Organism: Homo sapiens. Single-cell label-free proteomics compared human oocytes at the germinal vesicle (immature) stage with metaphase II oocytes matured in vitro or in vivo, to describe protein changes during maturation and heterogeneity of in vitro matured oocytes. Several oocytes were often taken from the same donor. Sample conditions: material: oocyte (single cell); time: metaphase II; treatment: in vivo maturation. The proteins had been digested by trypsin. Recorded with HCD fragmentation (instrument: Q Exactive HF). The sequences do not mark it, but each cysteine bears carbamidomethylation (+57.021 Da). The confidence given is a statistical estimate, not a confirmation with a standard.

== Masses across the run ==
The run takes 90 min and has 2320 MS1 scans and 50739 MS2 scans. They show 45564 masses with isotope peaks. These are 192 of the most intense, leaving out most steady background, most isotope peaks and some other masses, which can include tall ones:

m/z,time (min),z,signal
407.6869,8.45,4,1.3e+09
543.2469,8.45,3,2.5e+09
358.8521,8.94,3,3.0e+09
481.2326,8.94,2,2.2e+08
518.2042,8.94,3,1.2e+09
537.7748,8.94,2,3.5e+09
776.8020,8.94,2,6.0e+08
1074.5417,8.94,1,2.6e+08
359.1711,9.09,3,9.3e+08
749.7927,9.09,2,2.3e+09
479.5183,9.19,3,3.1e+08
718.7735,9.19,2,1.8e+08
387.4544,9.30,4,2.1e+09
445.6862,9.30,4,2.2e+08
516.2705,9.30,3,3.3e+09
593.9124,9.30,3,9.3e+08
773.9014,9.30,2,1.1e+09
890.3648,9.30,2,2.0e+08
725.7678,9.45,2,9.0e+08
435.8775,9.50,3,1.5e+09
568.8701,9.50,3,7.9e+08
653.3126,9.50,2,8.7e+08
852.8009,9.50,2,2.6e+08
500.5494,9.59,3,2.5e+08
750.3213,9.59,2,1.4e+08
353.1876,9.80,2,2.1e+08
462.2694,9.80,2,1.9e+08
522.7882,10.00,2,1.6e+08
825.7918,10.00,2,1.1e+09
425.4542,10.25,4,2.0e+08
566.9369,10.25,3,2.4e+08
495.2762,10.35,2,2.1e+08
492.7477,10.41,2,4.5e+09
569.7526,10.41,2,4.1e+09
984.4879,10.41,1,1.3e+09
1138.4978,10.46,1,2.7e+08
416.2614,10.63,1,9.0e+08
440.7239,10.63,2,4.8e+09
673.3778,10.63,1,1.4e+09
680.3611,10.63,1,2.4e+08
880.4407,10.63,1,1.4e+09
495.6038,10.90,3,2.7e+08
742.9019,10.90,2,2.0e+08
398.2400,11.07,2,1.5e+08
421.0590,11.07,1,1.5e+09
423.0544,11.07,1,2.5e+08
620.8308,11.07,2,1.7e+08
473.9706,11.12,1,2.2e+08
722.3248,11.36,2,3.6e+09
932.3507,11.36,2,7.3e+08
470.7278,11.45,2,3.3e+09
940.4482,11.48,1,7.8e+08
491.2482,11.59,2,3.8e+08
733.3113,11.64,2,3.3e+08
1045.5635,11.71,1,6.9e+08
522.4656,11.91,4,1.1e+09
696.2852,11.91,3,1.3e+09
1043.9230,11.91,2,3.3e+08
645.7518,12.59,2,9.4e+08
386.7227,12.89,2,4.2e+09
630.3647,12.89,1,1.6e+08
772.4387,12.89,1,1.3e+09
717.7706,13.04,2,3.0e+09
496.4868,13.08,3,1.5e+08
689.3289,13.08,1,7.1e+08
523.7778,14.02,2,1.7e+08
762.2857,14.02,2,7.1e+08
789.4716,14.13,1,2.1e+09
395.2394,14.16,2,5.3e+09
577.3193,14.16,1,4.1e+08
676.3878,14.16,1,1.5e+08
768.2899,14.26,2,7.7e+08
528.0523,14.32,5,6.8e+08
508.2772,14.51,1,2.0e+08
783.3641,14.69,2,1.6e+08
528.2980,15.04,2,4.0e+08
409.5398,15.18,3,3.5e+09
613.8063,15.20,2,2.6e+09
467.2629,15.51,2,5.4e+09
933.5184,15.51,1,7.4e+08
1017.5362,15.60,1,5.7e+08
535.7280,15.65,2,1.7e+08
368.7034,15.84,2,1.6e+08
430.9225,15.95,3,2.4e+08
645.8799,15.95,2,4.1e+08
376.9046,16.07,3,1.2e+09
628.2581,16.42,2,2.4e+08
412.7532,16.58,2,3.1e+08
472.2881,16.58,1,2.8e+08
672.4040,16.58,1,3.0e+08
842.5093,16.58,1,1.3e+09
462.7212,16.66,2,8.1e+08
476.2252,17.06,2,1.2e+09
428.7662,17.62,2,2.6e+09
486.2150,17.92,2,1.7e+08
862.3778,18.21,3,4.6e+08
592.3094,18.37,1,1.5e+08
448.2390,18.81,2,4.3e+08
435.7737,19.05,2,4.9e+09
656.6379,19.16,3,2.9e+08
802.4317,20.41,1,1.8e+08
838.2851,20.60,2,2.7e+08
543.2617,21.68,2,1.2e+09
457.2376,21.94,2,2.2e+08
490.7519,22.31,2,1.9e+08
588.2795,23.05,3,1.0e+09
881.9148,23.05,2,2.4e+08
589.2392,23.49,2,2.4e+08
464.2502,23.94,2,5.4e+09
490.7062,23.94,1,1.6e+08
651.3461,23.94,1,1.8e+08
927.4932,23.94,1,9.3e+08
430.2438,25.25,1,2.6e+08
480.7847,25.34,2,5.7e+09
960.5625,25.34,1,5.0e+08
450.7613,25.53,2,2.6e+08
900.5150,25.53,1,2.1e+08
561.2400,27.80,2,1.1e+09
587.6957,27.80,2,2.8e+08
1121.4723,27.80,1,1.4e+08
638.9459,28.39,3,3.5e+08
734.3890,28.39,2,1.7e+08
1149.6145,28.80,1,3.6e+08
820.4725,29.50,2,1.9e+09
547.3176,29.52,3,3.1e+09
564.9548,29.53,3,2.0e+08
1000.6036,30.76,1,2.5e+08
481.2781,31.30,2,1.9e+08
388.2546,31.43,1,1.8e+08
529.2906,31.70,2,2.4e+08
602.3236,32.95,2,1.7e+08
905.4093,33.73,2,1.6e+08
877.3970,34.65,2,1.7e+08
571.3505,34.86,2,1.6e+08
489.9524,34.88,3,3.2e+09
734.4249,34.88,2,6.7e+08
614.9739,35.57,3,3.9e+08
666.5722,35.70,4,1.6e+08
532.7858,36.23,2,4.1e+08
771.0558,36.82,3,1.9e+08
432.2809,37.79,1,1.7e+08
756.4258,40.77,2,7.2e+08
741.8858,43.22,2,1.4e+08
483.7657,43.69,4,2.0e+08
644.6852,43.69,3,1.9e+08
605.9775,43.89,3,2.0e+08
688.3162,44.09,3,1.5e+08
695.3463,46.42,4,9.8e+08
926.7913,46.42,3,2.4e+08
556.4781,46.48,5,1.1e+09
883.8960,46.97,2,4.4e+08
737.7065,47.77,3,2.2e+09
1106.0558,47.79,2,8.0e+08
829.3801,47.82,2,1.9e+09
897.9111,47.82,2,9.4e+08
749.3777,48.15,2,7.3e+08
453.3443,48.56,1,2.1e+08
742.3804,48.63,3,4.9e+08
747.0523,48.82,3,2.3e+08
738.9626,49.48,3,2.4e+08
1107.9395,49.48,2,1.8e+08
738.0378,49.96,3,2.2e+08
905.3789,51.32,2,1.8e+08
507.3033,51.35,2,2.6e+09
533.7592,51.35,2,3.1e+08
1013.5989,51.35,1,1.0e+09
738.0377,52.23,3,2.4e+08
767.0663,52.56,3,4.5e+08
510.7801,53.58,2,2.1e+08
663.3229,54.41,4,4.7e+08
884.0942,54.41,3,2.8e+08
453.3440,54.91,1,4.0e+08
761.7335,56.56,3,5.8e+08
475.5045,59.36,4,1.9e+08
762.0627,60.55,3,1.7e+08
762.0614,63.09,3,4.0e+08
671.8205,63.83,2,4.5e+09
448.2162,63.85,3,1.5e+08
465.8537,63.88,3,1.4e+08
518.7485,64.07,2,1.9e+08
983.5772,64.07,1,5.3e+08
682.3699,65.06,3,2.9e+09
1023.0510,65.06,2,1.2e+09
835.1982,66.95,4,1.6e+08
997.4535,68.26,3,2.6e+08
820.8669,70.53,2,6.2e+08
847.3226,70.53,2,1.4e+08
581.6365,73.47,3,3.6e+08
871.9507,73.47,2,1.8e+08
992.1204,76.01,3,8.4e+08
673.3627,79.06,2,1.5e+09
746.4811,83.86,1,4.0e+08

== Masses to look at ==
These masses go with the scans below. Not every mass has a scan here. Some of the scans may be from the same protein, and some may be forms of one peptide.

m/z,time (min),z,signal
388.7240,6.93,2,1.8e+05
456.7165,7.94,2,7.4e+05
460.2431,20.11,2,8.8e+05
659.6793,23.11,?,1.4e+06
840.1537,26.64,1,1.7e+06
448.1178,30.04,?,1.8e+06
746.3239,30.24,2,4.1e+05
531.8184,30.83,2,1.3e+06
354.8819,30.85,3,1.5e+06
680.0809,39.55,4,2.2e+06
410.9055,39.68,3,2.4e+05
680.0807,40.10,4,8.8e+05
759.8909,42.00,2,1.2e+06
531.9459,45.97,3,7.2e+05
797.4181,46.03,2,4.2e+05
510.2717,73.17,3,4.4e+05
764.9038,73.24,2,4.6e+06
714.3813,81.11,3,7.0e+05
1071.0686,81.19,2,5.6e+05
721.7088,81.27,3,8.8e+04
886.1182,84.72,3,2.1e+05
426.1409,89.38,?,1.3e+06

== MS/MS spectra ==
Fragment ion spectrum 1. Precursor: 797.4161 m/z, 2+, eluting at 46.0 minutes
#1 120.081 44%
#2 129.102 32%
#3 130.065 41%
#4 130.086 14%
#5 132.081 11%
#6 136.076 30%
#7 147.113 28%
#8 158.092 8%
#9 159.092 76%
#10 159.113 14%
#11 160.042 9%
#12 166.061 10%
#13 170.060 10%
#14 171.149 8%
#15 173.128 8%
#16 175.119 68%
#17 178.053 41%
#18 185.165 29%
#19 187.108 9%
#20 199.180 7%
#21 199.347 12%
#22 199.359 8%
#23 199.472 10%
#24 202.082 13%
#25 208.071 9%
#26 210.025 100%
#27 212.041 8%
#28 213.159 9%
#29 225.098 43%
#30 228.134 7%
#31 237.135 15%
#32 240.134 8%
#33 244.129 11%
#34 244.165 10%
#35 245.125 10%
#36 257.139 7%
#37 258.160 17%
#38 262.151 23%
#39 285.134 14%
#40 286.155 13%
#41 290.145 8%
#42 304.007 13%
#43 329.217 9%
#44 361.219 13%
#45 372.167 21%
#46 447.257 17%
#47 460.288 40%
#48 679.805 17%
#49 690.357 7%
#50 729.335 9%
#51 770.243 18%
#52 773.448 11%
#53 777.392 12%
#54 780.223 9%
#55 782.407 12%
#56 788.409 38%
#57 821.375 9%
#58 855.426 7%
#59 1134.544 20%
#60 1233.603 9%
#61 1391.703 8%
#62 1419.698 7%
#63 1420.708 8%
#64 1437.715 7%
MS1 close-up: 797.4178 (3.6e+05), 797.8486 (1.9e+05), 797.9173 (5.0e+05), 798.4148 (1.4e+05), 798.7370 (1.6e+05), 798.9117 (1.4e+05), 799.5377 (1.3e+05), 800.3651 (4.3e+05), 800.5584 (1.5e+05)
Assignments: {"175.12": "y1 +R", "262.15": "y2 +S", "361.22": "y3 +V", "460.29": "y4 +V", "773.45": "y7 +LAE", "187.11": "b2 +SV", "244.13": "b3 +G", "821.38": "b8", "1134.54": "b11 +LAE", "1233.60": "b12 +V", "1419.70": "b14 +VS", "158.09": "y1-NH3", "245.13": "y2-NH3", "159.11": "a2", "788.41": "parent-H2O++", "1420.71": "b14 isotope"}
Proposed sequence: SVGLANQELAEVVSR plus a sodium ion in place of a proton (+21.982 Da), site not determined (0.90)
Protein: Arginase-2, mitochondrial (ARG2, P78540)

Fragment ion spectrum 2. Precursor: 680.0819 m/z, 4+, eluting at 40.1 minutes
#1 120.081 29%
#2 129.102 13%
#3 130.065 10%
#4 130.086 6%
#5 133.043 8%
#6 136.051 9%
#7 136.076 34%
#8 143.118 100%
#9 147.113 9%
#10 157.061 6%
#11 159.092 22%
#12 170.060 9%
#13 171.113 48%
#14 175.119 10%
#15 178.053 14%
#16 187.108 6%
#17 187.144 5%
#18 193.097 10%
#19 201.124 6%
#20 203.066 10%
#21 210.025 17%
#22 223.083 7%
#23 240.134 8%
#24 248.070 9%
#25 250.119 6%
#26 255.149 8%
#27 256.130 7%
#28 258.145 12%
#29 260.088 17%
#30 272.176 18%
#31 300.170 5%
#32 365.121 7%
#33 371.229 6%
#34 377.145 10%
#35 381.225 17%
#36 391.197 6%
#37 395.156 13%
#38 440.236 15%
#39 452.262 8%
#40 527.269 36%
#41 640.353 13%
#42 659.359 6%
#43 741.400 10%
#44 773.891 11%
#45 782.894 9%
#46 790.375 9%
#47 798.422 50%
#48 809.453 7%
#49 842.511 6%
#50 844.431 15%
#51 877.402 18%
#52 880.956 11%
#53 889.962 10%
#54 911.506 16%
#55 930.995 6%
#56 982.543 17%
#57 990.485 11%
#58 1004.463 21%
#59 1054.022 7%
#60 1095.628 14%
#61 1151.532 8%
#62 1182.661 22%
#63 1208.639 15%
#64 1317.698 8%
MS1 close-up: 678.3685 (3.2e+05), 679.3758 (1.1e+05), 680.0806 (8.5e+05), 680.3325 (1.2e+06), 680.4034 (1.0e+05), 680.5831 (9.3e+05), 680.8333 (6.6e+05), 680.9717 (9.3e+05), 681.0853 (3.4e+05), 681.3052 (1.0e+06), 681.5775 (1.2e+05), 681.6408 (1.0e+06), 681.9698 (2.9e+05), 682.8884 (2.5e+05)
Assignments: {"175.12": "y1 +R", "440.24": "y4 +GHA", "527.27": "y5 +S", "640.35": "y6 +I", "741.40": "y7 +T", "798.42": "y8 +G", "911.51": "y9 +I", "982.54": "y10 +A", "1095.63": "y11 +L", "1182.66": "y12 +S", "782.89": "y16++", "889.96": "y18++ +TL", "171.11": "b2 +AV", "258.15": "b3 +S", "391.20": "y8-NH3++", "1317.70": "y13-H2O", "659.36": "y13-H2O++", "773.89": "y16-H2O++", "880.96": "y18-H2O++", "1054.02": "y21-H2O++", "240.13": "b3-H2O", "143.12": "a2", "187.11": "internal-VS", "201.12": "internal-VT", "203.07": "internal-SD", "248.07": "internal-SC", "260.09": "internal-SDG", "371.23": "internal-VTLG", "133.04": "imm. C(cam)", "136.08": "imm. Y"}
Proposed sequence: AVSDGYSCVTLGGDH(+15.99)SLAIGTISGHAR (0.70); alternatively none of these (0.30)
Protein: Arginase-2, mitochondrial (ARG2, P78540), if the peptide is right

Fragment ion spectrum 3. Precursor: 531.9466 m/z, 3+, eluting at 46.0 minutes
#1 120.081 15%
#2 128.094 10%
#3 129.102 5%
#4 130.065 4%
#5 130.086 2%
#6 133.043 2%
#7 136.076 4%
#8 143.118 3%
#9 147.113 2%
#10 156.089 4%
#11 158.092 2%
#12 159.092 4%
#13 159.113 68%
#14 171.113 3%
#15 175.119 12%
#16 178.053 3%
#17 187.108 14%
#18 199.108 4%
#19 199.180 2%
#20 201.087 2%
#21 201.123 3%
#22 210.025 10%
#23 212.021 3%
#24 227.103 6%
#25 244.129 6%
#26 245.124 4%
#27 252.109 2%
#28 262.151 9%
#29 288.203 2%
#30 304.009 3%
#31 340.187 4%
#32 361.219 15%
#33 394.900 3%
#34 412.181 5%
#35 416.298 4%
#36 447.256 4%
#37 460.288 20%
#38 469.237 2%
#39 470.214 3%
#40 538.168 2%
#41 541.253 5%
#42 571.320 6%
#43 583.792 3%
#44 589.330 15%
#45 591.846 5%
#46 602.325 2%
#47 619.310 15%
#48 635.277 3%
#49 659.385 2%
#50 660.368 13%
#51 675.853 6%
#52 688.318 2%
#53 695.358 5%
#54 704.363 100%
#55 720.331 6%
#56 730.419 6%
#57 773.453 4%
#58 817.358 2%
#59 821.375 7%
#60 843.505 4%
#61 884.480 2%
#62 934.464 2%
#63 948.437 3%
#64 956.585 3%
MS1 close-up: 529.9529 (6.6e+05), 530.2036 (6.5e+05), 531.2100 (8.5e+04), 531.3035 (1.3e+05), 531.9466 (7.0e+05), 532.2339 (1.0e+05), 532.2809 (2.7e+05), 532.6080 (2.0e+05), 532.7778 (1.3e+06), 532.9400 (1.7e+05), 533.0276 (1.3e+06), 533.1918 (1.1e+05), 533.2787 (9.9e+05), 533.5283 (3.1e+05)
Same neutral mass as scan 1, in a different charge state and at about the same time. Recurring here: that scan's b2, b3, b8, y1, y2, y3, y4 and y7.
Assignments: {"175.12": "y1 +R", "262.15": "y2 +S", "361.22": "y3 +V", "460.29": "y4 +V", "589.33": "y5 +E", "660.37": "y6 +A", "773.45": "y7 +L", "583.79": "y10++ +NQE(+21.98)", "619.31": "y11++ +A", "675.85": "y12++ +L", "704.36": "y13++ +G", "187.11": "b2 +SV", "244.13": "b3 +G", "821.38": "b8", "934.46": "b9 +L", "158.09": "y1-NH3", "245.12": "y2-NH3", "571.32": "y5-H2O", "695.36": "y13-H2O++", "159.11": "a2", "143.12": "internal-GL-CO", "171.11": "internal-GL", "201.09": "internal-AE"}
Proposed sequence: SVGLANQELAEVVSR plus a sodium ion in place of a proton (+21.982 Da), site not determined (0.90)
Protein: Arginase-2, mitochondrial (ARG2, P78540)

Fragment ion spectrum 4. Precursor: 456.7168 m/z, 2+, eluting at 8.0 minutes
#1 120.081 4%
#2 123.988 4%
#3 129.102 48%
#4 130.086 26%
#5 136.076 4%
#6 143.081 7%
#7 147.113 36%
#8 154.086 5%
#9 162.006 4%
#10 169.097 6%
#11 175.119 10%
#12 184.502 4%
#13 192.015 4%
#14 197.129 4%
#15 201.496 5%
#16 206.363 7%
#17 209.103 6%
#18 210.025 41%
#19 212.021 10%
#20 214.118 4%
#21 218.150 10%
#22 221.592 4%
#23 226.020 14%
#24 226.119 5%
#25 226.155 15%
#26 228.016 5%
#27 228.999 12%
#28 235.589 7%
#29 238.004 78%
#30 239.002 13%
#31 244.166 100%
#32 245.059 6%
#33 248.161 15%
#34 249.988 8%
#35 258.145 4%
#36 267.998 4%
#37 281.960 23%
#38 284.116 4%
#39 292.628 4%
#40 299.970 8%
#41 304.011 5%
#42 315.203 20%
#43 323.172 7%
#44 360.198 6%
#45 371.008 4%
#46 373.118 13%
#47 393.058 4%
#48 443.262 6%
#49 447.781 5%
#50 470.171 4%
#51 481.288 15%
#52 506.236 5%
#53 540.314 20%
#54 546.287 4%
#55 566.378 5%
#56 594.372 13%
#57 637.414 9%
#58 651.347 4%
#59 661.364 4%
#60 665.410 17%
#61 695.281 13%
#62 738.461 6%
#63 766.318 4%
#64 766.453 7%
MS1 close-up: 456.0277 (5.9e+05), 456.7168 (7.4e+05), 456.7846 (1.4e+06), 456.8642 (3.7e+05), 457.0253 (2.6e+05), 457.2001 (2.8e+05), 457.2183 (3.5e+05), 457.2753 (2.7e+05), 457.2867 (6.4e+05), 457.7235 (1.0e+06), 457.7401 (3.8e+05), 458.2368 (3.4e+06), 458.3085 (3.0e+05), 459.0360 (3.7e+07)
Assignments: {"147.11": "y1 +K", "218.15": "y2 +A", "443.26": "y4 +PQ", "540.31": "y5 +P", "245.06": "b2 +M(+15.99)D(-18.01)", "373.12": "b3 +Q", "470.17": "b4 +P", "695.28": "b6 +PQ", "766.32": "b7 +A", "129.10": "y1-H2O", "130.09": "y1-NH3", "651.35": "y6-NH3"}
Proposed sequence: M(+15.99)D(-18.01)QPPQAK (0.90)
Protein: Heat shock 70 kDa protein 4 (HSPA4, P34932)

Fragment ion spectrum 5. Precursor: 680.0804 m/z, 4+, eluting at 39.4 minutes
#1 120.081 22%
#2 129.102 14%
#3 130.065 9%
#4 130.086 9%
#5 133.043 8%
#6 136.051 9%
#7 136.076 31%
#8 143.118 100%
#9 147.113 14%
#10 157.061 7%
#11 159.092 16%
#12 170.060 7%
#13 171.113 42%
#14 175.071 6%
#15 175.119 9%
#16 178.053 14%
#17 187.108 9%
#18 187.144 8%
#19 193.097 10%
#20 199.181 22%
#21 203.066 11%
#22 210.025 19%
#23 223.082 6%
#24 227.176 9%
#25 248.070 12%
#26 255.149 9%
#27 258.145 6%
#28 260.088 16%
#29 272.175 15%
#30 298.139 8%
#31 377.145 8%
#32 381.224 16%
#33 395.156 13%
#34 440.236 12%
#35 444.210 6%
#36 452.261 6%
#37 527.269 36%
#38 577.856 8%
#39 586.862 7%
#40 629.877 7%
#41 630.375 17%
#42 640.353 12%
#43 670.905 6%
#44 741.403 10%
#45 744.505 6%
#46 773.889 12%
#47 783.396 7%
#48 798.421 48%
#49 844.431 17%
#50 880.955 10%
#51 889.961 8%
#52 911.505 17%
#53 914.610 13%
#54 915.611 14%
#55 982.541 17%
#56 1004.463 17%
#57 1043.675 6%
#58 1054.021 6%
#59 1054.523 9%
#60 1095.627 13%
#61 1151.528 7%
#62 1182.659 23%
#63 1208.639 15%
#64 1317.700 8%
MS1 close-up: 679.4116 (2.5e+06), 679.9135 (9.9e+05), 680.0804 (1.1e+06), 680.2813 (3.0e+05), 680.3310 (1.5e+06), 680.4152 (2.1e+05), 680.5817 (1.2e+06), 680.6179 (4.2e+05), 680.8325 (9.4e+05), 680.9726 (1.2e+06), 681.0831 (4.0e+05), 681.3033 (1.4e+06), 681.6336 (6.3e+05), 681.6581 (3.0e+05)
Assignments: {"175.12": "y1 +R", "440.24": "y4 +GHA", "527.27": "y5 +S", "640.35": "y6 +I", "741.40": "y7 +T", "798.42": "y8 +G", "911.51": "y9 +I", "982.54": "y10 +A", "1095.63": "y11 +L", "1182.66": "y12 +S", "889.96": "y18++", "171.11": "b2 +AV", "258.15": "b3 +S", "1317.70": "y13-H2O", "773.89": "y16-H2O++", "880.96": "y18-H2O++", "1054.02": "y21-H2O++", "1054.52": "y21-NH3++", "143.12": "a2", "175.07": "internal-SD-CO", "187.11": "internal-VS", "203.07": "internal-SD", "248.07": "internal-SC", "260.09": "internal-SDG", "133.04": "imm. C(cam)", "136.08": "imm. Y"}
Proposed sequence: AVSDGYSCVTLGGDH(+15.99)SLAIGTISGHAR (0.70); alternatively none of these (0.30)
Protein: Arginase-2, mitochondrial (ARG2, P78540), if the peptide is right

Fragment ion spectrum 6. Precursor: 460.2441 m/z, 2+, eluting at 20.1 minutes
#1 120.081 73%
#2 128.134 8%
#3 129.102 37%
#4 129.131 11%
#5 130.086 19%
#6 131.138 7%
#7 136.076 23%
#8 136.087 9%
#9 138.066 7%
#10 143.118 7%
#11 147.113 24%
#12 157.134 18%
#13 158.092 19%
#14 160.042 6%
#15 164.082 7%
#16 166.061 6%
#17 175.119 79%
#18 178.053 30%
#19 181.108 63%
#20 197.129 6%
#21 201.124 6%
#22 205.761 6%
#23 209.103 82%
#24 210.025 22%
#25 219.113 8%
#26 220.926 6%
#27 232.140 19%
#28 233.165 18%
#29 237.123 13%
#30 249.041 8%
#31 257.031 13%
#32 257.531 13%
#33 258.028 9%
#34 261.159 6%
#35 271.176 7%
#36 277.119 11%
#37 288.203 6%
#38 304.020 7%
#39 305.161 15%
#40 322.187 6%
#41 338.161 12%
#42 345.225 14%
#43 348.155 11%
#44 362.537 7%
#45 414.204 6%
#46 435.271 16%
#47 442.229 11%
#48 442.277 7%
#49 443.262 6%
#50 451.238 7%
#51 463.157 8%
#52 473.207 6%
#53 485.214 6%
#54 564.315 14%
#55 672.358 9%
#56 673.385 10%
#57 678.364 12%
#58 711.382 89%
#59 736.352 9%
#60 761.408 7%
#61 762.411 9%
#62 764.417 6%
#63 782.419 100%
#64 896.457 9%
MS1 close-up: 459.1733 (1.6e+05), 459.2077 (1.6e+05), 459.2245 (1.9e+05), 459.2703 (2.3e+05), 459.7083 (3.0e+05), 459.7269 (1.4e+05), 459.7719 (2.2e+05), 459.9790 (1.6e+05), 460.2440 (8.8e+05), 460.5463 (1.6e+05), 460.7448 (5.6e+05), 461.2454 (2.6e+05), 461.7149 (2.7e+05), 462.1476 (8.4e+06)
Assignments: {"175.12": "y1 +R", "322.19": "y2 +F", "435.27": "y3 +I", "564.32": "y4 +E", "711.38": "y5 +F", "782.42": "y6 +A", "209.10": "b2 +HA", "485.21": "b4 +FE", "158.09": "y1-NH3", "305.16": "y2-NH3", "338.16": "b3-H2O", "181.11": "a2", "451.24": "parent-H2O++", "219.11": "internal-AF", "233.17": "internal-IF-CO", "261.16": "internal-IF", "277.12": "internal-FE", "348.16": "internal-AFE", "120.08": "imm. F"}
Proposed sequence: HAFEIFR (0.99)
Protein: Cullin-3 (CUL3, Q13618)

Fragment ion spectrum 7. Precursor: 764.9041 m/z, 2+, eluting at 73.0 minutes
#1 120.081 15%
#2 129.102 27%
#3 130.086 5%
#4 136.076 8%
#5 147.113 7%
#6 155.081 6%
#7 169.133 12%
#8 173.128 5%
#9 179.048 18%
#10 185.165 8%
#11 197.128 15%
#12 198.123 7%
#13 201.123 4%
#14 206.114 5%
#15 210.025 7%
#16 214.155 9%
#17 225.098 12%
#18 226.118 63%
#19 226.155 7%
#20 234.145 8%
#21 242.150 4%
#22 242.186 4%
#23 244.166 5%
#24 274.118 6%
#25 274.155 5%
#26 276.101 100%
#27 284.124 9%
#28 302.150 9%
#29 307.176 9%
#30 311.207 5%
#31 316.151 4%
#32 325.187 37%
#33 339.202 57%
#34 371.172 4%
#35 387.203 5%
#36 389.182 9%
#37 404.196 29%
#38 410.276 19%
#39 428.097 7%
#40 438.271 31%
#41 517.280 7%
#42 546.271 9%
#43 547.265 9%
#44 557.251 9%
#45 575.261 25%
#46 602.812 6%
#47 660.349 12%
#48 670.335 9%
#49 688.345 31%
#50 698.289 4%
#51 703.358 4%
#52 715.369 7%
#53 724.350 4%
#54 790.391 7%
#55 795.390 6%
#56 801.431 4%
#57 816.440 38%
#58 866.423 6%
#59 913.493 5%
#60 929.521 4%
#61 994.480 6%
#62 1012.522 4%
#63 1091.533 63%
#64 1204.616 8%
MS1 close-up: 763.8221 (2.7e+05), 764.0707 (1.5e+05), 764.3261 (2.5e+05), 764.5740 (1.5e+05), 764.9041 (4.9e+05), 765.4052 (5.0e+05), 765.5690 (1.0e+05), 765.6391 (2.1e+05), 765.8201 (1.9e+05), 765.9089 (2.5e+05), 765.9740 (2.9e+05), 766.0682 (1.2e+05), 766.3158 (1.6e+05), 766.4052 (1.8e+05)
Assignments: {"179.05": "y1 +C", "276.10": "y2 +P", "404.20": "y3 +K", "517.28": "y4 +I", "703.36": "y5 +W", "790.39": "y6 +S", "994.48": "y8 +GF", "1091.53": "y9 +P", "546.27": "y9++", "1204.62": "y10 +L", "602.81": "y10++", "715.37": "y12++ +PQ", "197.13": "b2 +VP", "325.19": "b3 +Q", "438.27": "b4 +L", "1012.52": "b9", "307.18": "b3-H2O", "169.13": "a2", "410.28": "a4", "155.08": "internal-PG", "198.12": "internal-PQ-CO", "214.16": "internal-QL-CO", "226.12": "internal-PQ", "226.16": "internal-KP", "242.15": "internal-QL", "242.19": "internal-IK", "274.12": "internal-SW", "302.15": "internal-PGF", "339.20": "internal-PQL", "387.20": "internal-SWI", "389.18": "internal-PGFS", "575.26": "internal-PGFSW", "688.35": "internal-PGFSWI", "120.08": "imm. F"}
Proposed sequence: VPQLPGFSWIKPC (0.99)
Protein: Arginase-2, mitochondrial (ARG2, P78540)

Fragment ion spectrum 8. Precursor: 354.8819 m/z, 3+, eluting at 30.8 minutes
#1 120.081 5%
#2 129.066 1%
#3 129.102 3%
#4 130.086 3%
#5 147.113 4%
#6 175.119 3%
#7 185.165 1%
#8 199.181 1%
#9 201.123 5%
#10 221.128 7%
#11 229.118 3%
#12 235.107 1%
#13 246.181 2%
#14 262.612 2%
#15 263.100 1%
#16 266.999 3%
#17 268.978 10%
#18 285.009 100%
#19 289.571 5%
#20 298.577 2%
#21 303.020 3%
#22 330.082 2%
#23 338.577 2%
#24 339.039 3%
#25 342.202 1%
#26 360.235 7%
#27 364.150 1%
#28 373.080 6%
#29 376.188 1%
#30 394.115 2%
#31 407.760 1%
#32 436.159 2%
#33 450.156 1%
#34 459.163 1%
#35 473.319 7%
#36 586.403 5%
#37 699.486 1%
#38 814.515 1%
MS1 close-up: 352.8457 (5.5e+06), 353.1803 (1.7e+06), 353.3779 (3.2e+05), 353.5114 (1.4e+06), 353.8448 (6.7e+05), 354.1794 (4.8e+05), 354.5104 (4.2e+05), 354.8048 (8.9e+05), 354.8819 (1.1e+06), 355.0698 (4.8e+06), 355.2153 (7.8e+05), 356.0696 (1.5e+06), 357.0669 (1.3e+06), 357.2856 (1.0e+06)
Assignments: {"175.12": "y1 +R", "360.24": "y3 +GK", "473.32": "y4 +I", "586.40": "y5 +L", "699.49": "y6 +L", "814.52": "y7 +D", "407.76": "y7++", "364.15": "b3 +TFD", "221.13": "a2", "120.08": "imm. F"}
Proposed sequence: TFDLLIGKR (0.99)
Protein: Arginase-2, mitochondrial (ARG2, P78540)

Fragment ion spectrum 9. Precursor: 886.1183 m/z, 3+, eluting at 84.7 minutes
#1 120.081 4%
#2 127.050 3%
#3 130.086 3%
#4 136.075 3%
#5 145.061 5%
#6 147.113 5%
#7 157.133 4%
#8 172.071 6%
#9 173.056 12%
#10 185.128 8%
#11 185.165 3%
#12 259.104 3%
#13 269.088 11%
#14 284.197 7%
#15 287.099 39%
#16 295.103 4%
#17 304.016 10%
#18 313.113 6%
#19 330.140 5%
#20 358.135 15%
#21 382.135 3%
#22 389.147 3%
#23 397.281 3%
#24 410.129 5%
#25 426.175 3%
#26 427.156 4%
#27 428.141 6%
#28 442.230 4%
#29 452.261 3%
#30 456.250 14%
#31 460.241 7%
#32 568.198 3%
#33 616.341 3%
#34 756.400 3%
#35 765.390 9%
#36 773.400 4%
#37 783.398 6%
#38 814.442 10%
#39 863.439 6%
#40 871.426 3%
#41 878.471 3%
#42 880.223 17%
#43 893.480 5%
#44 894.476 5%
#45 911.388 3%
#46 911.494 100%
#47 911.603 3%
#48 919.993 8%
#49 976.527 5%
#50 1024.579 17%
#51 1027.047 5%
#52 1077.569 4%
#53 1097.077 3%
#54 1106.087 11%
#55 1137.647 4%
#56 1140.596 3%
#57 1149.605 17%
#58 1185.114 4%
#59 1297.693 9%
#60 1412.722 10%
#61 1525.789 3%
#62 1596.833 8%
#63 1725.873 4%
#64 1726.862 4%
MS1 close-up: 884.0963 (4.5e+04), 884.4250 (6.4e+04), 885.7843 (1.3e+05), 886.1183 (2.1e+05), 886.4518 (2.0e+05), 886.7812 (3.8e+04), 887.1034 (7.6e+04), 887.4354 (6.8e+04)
Assignments: no assignments
Proposed sequence: unidentified

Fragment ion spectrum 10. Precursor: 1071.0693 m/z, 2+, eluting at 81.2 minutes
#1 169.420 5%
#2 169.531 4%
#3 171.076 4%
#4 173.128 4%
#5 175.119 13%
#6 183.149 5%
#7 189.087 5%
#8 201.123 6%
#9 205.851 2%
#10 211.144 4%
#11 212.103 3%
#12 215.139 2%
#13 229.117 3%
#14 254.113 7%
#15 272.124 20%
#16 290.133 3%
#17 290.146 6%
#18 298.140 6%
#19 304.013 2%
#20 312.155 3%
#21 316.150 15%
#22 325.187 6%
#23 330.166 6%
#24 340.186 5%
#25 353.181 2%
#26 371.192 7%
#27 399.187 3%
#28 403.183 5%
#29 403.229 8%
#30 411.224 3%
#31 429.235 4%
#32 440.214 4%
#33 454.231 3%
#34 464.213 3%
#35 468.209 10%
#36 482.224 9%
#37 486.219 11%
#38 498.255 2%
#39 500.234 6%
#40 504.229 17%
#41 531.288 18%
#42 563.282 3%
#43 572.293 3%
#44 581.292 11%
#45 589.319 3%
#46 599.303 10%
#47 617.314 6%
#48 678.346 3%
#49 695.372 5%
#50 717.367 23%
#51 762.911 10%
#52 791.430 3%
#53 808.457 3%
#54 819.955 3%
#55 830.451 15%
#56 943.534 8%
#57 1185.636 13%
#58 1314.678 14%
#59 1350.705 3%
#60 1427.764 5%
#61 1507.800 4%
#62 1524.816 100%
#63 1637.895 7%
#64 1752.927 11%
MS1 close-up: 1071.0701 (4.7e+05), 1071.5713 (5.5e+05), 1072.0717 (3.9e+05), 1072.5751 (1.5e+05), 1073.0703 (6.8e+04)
Assignments: {"175.12": "y1 +R", "290.15": "y2 +D", "403.23": "y3 +I", "531.29": "y4 +Q", "717.37": "y5 +W", "830.45": "y6 +L", "943.53": "y7 +L", "1185.64": "y9 +NQ", "1314.68": "y10 +E", "1427.76": "y11 +I", "1524.82": "y12 +P", "762.91": "y12++", "1637.90": "y13 +L", "1752.93": "y14 +D", "189.09": "b2 +TS", "290.13": "b3 +T", "504.23": "b5 +VD", "617.31": "b6 +L", "1507.80": "y12-NH3", "171.08": "b2-H2O", "272.12": "b3-H2O", "371.19": "b4-H2O", "486.22": "b5-H2O", "599.30": "b6-H2O", "589.32": "a6", "173.13": "internal-TV-CO", "183.15": "internal-LP-CO", "201.12": "internal-TV", "211.14": "internal-LP", "229.12": "internal-DL", "298.14": "internal-TVD-H2O", "316.15": "internal-TVD", "340.19": "internal-PIE", "403.18": "internal-STVD", "429.24": "internal-TVDL", "454.23": "internal-PIEN", "695.37": "internal-PIENQL"}
Proposed sequence: TSTVDLPIENQLLWQIDR (0.99)
Protein: Heat shock 70 kDa protein 4 (HSPA4, P34932)

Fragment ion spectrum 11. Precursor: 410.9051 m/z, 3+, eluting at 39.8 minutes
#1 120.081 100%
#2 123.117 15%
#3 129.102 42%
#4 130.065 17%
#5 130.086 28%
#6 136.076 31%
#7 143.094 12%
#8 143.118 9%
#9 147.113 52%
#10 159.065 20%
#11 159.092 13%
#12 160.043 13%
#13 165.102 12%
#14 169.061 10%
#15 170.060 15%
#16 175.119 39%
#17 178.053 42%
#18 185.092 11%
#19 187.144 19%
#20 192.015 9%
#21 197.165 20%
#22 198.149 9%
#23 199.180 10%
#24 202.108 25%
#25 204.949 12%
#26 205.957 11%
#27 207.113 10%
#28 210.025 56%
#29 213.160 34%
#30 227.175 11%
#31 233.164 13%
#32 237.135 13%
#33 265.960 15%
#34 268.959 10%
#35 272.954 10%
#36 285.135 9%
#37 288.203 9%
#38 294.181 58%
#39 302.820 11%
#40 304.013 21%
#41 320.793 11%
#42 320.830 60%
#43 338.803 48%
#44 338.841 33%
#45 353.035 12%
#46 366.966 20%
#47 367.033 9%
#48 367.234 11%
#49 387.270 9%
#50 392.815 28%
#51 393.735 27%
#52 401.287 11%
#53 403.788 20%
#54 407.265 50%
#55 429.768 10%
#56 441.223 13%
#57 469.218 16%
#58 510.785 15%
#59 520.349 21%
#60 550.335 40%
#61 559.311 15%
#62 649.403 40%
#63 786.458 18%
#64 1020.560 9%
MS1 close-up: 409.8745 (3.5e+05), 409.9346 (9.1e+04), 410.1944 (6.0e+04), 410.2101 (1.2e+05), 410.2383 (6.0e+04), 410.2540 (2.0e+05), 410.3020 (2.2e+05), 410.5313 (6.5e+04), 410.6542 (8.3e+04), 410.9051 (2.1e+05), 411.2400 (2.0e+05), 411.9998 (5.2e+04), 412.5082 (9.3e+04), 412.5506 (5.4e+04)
Assignments: {"175.12": "y1 +R", "288.20": "y2 +L", "387.27": "y3 +V", "550.34": "y4 +Y", "649.40": "y5 +V", "786.46": "y6 +H", "393.74": "y6++", "1020.56": "y8 +SF", "510.79": "y8++", "559.31": "y9++ +P", "469.22": "internal-PSFH", "120.08": "imm. F", "136.08": "imm. Y"}
Proposed sequence: IPSFHVYVLR (0.99)
Protein: DDB1- and CUL4-associated factor 4-like protein 1 (DCAF4L1, Q3SXM0)

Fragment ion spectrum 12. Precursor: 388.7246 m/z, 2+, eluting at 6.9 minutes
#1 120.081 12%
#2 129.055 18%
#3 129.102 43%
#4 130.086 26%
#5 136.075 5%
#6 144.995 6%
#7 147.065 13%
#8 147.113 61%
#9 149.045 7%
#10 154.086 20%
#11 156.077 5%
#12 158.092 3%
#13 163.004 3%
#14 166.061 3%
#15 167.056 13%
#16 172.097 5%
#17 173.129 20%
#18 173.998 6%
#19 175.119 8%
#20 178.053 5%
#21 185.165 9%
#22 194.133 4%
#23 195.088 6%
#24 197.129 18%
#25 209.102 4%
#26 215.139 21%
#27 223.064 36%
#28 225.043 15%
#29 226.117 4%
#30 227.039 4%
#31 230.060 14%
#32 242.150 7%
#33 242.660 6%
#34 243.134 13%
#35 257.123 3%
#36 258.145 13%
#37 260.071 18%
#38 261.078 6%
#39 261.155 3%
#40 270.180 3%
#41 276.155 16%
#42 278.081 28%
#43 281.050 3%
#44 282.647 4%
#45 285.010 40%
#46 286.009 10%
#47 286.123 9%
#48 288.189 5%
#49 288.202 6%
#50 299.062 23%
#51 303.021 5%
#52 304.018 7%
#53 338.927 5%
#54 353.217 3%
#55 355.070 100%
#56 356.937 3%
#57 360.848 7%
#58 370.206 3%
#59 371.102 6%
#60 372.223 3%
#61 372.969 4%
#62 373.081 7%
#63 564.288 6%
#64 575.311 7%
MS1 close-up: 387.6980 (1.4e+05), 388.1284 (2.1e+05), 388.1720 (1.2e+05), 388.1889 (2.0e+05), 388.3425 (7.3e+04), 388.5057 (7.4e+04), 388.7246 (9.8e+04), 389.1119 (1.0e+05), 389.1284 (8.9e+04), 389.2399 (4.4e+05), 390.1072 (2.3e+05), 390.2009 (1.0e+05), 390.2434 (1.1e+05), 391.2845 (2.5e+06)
Assignments: {"156.08": "y1 +H", "257.12": "y2 +T", "370.21": "y3 +L", "564.29": "y5 +GH", "282.65": "y5++", "270.18": "b3 +IVG", "185.17": "a2"}
Proposed sequence: IVGHLTH (0.45); alternatively none of these (0.55)
Protein: Acetyl-CoA acetyltransferase, mitochondrial (ACAT1, P24752) (or a close relative), if the peptide is right

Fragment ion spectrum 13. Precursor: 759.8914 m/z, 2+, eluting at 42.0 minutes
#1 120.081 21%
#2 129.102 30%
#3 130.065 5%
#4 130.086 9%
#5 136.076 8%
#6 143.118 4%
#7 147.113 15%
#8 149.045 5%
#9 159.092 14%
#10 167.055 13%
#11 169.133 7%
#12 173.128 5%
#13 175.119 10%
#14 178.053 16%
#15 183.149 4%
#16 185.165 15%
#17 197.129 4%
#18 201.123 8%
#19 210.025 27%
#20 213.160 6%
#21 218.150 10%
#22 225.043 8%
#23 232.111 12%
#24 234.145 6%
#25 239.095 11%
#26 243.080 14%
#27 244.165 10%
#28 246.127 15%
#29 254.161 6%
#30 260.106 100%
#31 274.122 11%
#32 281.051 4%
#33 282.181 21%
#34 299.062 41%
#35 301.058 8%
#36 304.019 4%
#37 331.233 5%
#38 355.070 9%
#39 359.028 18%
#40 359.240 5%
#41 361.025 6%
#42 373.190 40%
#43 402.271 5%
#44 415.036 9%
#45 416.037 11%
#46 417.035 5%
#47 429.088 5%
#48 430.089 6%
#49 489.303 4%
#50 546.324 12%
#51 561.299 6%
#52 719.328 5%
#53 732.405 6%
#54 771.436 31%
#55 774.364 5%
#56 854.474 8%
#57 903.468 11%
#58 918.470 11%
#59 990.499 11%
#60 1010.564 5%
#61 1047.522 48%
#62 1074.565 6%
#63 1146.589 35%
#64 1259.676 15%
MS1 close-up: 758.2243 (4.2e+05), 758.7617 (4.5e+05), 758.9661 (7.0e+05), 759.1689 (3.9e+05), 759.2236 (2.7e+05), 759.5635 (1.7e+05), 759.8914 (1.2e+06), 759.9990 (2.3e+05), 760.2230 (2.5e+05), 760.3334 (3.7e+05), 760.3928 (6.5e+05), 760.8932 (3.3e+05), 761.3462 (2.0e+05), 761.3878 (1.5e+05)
Assignments: {"147.11": "y1 +K", "218.15": "y2 +A", "331.23": "y3 +I", "402.27": "y4 +A", "489.30": "y5 +S", "546.32": "y6 +G", "732.41": "y7 +W", "903.47": "y9 +GN", "990.50": "y10 +S", "1047.52": "y11 +G", "1146.59": "y12 +V", "1259.68": "y13 +I", "260.11": "b2 +VC", "373.19": "b3 +I", "129.10": "y1-H2O", "130.09": "y1-NH3", "201.12": "y2-NH3", "232.11": "a2", "185.17": "internal-IV-CO", "213.16": "internal-IV", "246.13": "internal-CI-CO", "274.12": "internal-CI", "159.09": "imm. W"}
Proposed sequence: VCIVGSGNWGSAIAK (0.99)
Protein: Glycerol-3-phosphate dehydrogenase [NAD(+)], cytoplasmic (GPD1, P21695)

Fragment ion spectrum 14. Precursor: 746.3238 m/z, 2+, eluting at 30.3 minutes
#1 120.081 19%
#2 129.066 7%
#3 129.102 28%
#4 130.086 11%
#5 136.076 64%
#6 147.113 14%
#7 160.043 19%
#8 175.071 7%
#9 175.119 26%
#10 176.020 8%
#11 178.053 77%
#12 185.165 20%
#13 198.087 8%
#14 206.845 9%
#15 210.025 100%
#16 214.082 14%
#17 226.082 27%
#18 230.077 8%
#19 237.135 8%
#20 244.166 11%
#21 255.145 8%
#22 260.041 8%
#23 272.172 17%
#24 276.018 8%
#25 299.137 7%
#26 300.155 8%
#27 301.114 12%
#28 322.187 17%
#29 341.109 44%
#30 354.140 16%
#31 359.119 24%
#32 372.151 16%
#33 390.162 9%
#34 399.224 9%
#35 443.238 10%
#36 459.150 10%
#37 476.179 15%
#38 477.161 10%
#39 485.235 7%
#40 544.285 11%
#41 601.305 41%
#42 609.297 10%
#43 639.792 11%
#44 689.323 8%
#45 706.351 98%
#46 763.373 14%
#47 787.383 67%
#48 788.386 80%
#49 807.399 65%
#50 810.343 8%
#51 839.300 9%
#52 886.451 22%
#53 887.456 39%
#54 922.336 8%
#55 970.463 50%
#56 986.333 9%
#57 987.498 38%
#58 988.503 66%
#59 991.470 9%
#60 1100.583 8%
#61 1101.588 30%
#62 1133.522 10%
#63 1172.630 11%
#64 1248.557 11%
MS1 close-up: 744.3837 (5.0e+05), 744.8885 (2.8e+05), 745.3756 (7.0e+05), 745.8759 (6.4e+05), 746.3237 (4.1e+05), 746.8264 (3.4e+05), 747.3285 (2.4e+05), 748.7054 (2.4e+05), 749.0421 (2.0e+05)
Assignments: {"175.12": "y1 +R", "322.19": "y2 +F", "609.30": "y5 +TGE", "706.35": "y6 +P", "807.40": "y7 +T", "970.46": "y8 +Y", "1133.52": "y9 +Y", "1248.56": "y10 +D", "359.12": "b3 +END", "689.32": "y6-NH3", "226.08": "b2-H2O", "341.11": "b3-H2O", "300.16": "internal-TPT", "120.08": "imm. F", "136.08": "imm. Y"}
Proposed sequence: ENDYYTPTGEFR (0.99)
Protein: Dolichyl-diphosphooligosaccharide--protein glycosyltransferase subunit STT3A (STT3A, P46977)
Probably mixed in: SSGSALTVWGTGNPR [z=2] - b2 175.07, y2 272.17, b5 390.16, y4 443.24, y5 544.29, y6 601.31, y7 787.38, y8 886.45, y9 987.50, y10 1100.58

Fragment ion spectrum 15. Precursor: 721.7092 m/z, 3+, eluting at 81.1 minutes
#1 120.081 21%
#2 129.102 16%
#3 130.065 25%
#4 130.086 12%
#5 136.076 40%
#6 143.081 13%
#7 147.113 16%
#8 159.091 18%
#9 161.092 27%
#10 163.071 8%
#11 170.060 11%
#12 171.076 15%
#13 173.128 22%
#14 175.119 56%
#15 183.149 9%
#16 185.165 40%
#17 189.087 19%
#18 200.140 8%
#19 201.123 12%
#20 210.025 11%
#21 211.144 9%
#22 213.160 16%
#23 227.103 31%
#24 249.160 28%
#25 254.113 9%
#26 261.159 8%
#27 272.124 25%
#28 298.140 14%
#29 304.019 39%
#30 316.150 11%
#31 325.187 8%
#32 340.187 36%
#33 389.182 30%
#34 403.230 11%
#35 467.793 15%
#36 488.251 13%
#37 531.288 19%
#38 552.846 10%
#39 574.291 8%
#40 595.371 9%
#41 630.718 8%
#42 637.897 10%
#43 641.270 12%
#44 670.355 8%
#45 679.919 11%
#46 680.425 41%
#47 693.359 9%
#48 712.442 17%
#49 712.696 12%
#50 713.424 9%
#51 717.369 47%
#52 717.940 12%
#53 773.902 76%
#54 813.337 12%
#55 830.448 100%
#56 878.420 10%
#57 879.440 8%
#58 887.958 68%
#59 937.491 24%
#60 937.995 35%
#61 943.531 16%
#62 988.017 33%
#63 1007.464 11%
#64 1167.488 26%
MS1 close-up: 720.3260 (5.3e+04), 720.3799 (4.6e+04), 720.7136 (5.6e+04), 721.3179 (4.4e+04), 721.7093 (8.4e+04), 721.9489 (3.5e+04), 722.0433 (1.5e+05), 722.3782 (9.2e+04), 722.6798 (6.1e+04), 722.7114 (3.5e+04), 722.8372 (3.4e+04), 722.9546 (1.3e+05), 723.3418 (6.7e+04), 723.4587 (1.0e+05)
Relative to scan 10, the neutral mass is about 21.98 Da heavier. Shared peaks include that scan's b2, y1, y3, y4, y5, y6 and y7. Moved by the same mass, divided by the ion's charge: that scan's y12++ to 773.90.
Assignments: {"175.12": "y1 +R", "403.23": "y3 +ID", "531.29": "y4 +Q", "717.37": "y5 +W", "830.45": "y6 +L", "943.53": "y7 +L", "773.90": "y12++", "887.96": "y14++ +DL", "937.49": "y15++ +V", "988.02": "y16++ +T", "189.09": "b2 +TS", "879.44": "y14-NH3++", "171.08": "b2-H2O", "272.12": "b3-H2O", "161.09": "a2", "173.13": "internal-TV-CO", "183.15": "internal-LP-CO", "201.12": "internal-TV", "211.14": "internal-LP", "298.14": "internal-TVD-H2O", "316.15": "internal-TVD", "159.09": "imm. W", "938.00": "y15++ isotope"}
Proposed sequence: TSTVDLPIENQLLWQIDR + a sodium ion in place of a proton (+21.982 Da) (site open) (0.90)
Protein: Heat shock 70 kDa protein 4 (HSPA4, P34932)

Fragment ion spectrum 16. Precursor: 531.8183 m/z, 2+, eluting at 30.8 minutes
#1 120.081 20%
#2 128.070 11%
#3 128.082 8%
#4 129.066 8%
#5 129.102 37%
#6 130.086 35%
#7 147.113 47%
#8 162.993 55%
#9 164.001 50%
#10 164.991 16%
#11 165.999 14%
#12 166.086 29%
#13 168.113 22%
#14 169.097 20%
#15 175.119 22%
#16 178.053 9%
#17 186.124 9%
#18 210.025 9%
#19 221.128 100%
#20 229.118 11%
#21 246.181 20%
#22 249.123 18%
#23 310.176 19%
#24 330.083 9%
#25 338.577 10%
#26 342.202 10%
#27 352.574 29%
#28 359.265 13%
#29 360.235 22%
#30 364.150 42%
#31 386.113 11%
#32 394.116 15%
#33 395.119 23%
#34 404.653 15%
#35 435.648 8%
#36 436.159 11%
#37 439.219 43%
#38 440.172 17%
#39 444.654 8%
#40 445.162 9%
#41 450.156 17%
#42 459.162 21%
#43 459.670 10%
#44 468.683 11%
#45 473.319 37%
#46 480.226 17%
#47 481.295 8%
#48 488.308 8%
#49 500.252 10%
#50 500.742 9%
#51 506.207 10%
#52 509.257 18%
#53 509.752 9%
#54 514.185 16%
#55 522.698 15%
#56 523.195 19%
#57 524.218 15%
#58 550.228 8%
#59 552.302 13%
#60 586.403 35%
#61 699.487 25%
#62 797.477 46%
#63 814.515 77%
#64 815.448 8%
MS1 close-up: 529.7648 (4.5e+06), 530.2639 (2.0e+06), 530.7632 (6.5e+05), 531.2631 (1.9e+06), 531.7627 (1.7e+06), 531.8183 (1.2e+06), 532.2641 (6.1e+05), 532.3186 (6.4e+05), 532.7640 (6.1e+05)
The same neutral mass as scan 8, in a different charge state and at about the same time. The peaks in common include that scan's b3, y1, y3, y4, y5, y6 and y7.
Assignments: {"175.12": "y1 +R", "360.24": "y3 +GK", "473.32": "y4 +I", "586.40": "y5 +L", "699.49": "y6 +L", "814.52": "y7 +D", "481.30": "y8++ +F", "249.12": "b2 +TF", "364.15": "b3 +D", "221.13": "a2", "342.20": "internal-DLL", "120.08": "imm. F"}
Proposed sequence: TFDLLIGKR (0.99)
Protein: Arginase-2, mitochondrial (ARG2, P78540)

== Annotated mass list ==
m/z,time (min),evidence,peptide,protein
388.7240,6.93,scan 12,IVGHLTH (only a guess),"ACAT1 (or a close relative), if the peptide is right"
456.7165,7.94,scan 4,M(+15.99)D(-18.01)QPPQAK,HSPA4
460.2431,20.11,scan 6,HAFEIFR,CUL3
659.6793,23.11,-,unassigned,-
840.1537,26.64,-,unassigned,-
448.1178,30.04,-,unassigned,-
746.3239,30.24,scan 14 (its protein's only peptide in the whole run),ENDYYTPTGEFR,STT3A (rests on one peptide)
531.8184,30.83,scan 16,TFDLLIGKR,ARG2
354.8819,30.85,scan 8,TFDLLIGKR,ARG2
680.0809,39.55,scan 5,AVSDGYSCVTLGGDH(+15.99)SLAIGTISGHAR (uncertain),"ARG2, if the peptide is right"
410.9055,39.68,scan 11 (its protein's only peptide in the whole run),IPSFHVYVLR,DCAF4L1 (rests on one peptide)
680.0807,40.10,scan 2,AVSDGYSCVTLGGDH(+15.99)SLAIGTISGHAR (uncertain),"ARG2, if the peptide is right"
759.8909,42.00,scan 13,VCIVGSGNWGSAIAK,GPD1
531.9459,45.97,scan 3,"SVGLANQELAEVVSR, carrying a sodium ion in place of a proton (+21.982 Da) at an undetermined site",ARG2
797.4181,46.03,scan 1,SVGLANQELAEVVSR with a sodium ion in place of a proton (+21.982 Da); the site is not settled,ARG2
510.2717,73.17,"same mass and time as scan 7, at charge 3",VPQLPGFSWIKPC,ARG2
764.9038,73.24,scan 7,VPQLPGFSWIKPC,ARG2
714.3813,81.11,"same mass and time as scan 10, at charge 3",TSTVDLPIENQLLWQIDR,HSPA4
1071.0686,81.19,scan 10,TSTVDLPIENQLLWQIDR,HSPA4
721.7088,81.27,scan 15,TSTVDLPIENQLLWQIDR with a sodium ion in place of a proton (+21.982 Da) (unlocalised),HSPA4
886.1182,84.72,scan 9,unassigned,-
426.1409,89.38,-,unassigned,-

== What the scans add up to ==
- Scans 1, 3, 7, 8 and 16: 3 peptides of Arginase-2, mitochondrial (ARG2, P78540). These scans cover residues 91-105, 175-187 and 234-242 of its 354 residues. Scans 2 and 5 may belong here too.
- Scans 4, 10 and 15: 2 peptides of Heat shock 70 kDa protein 4 (HSPA4, P34932). These scans cover residues 561-568 and 574-591 of its 840 residues.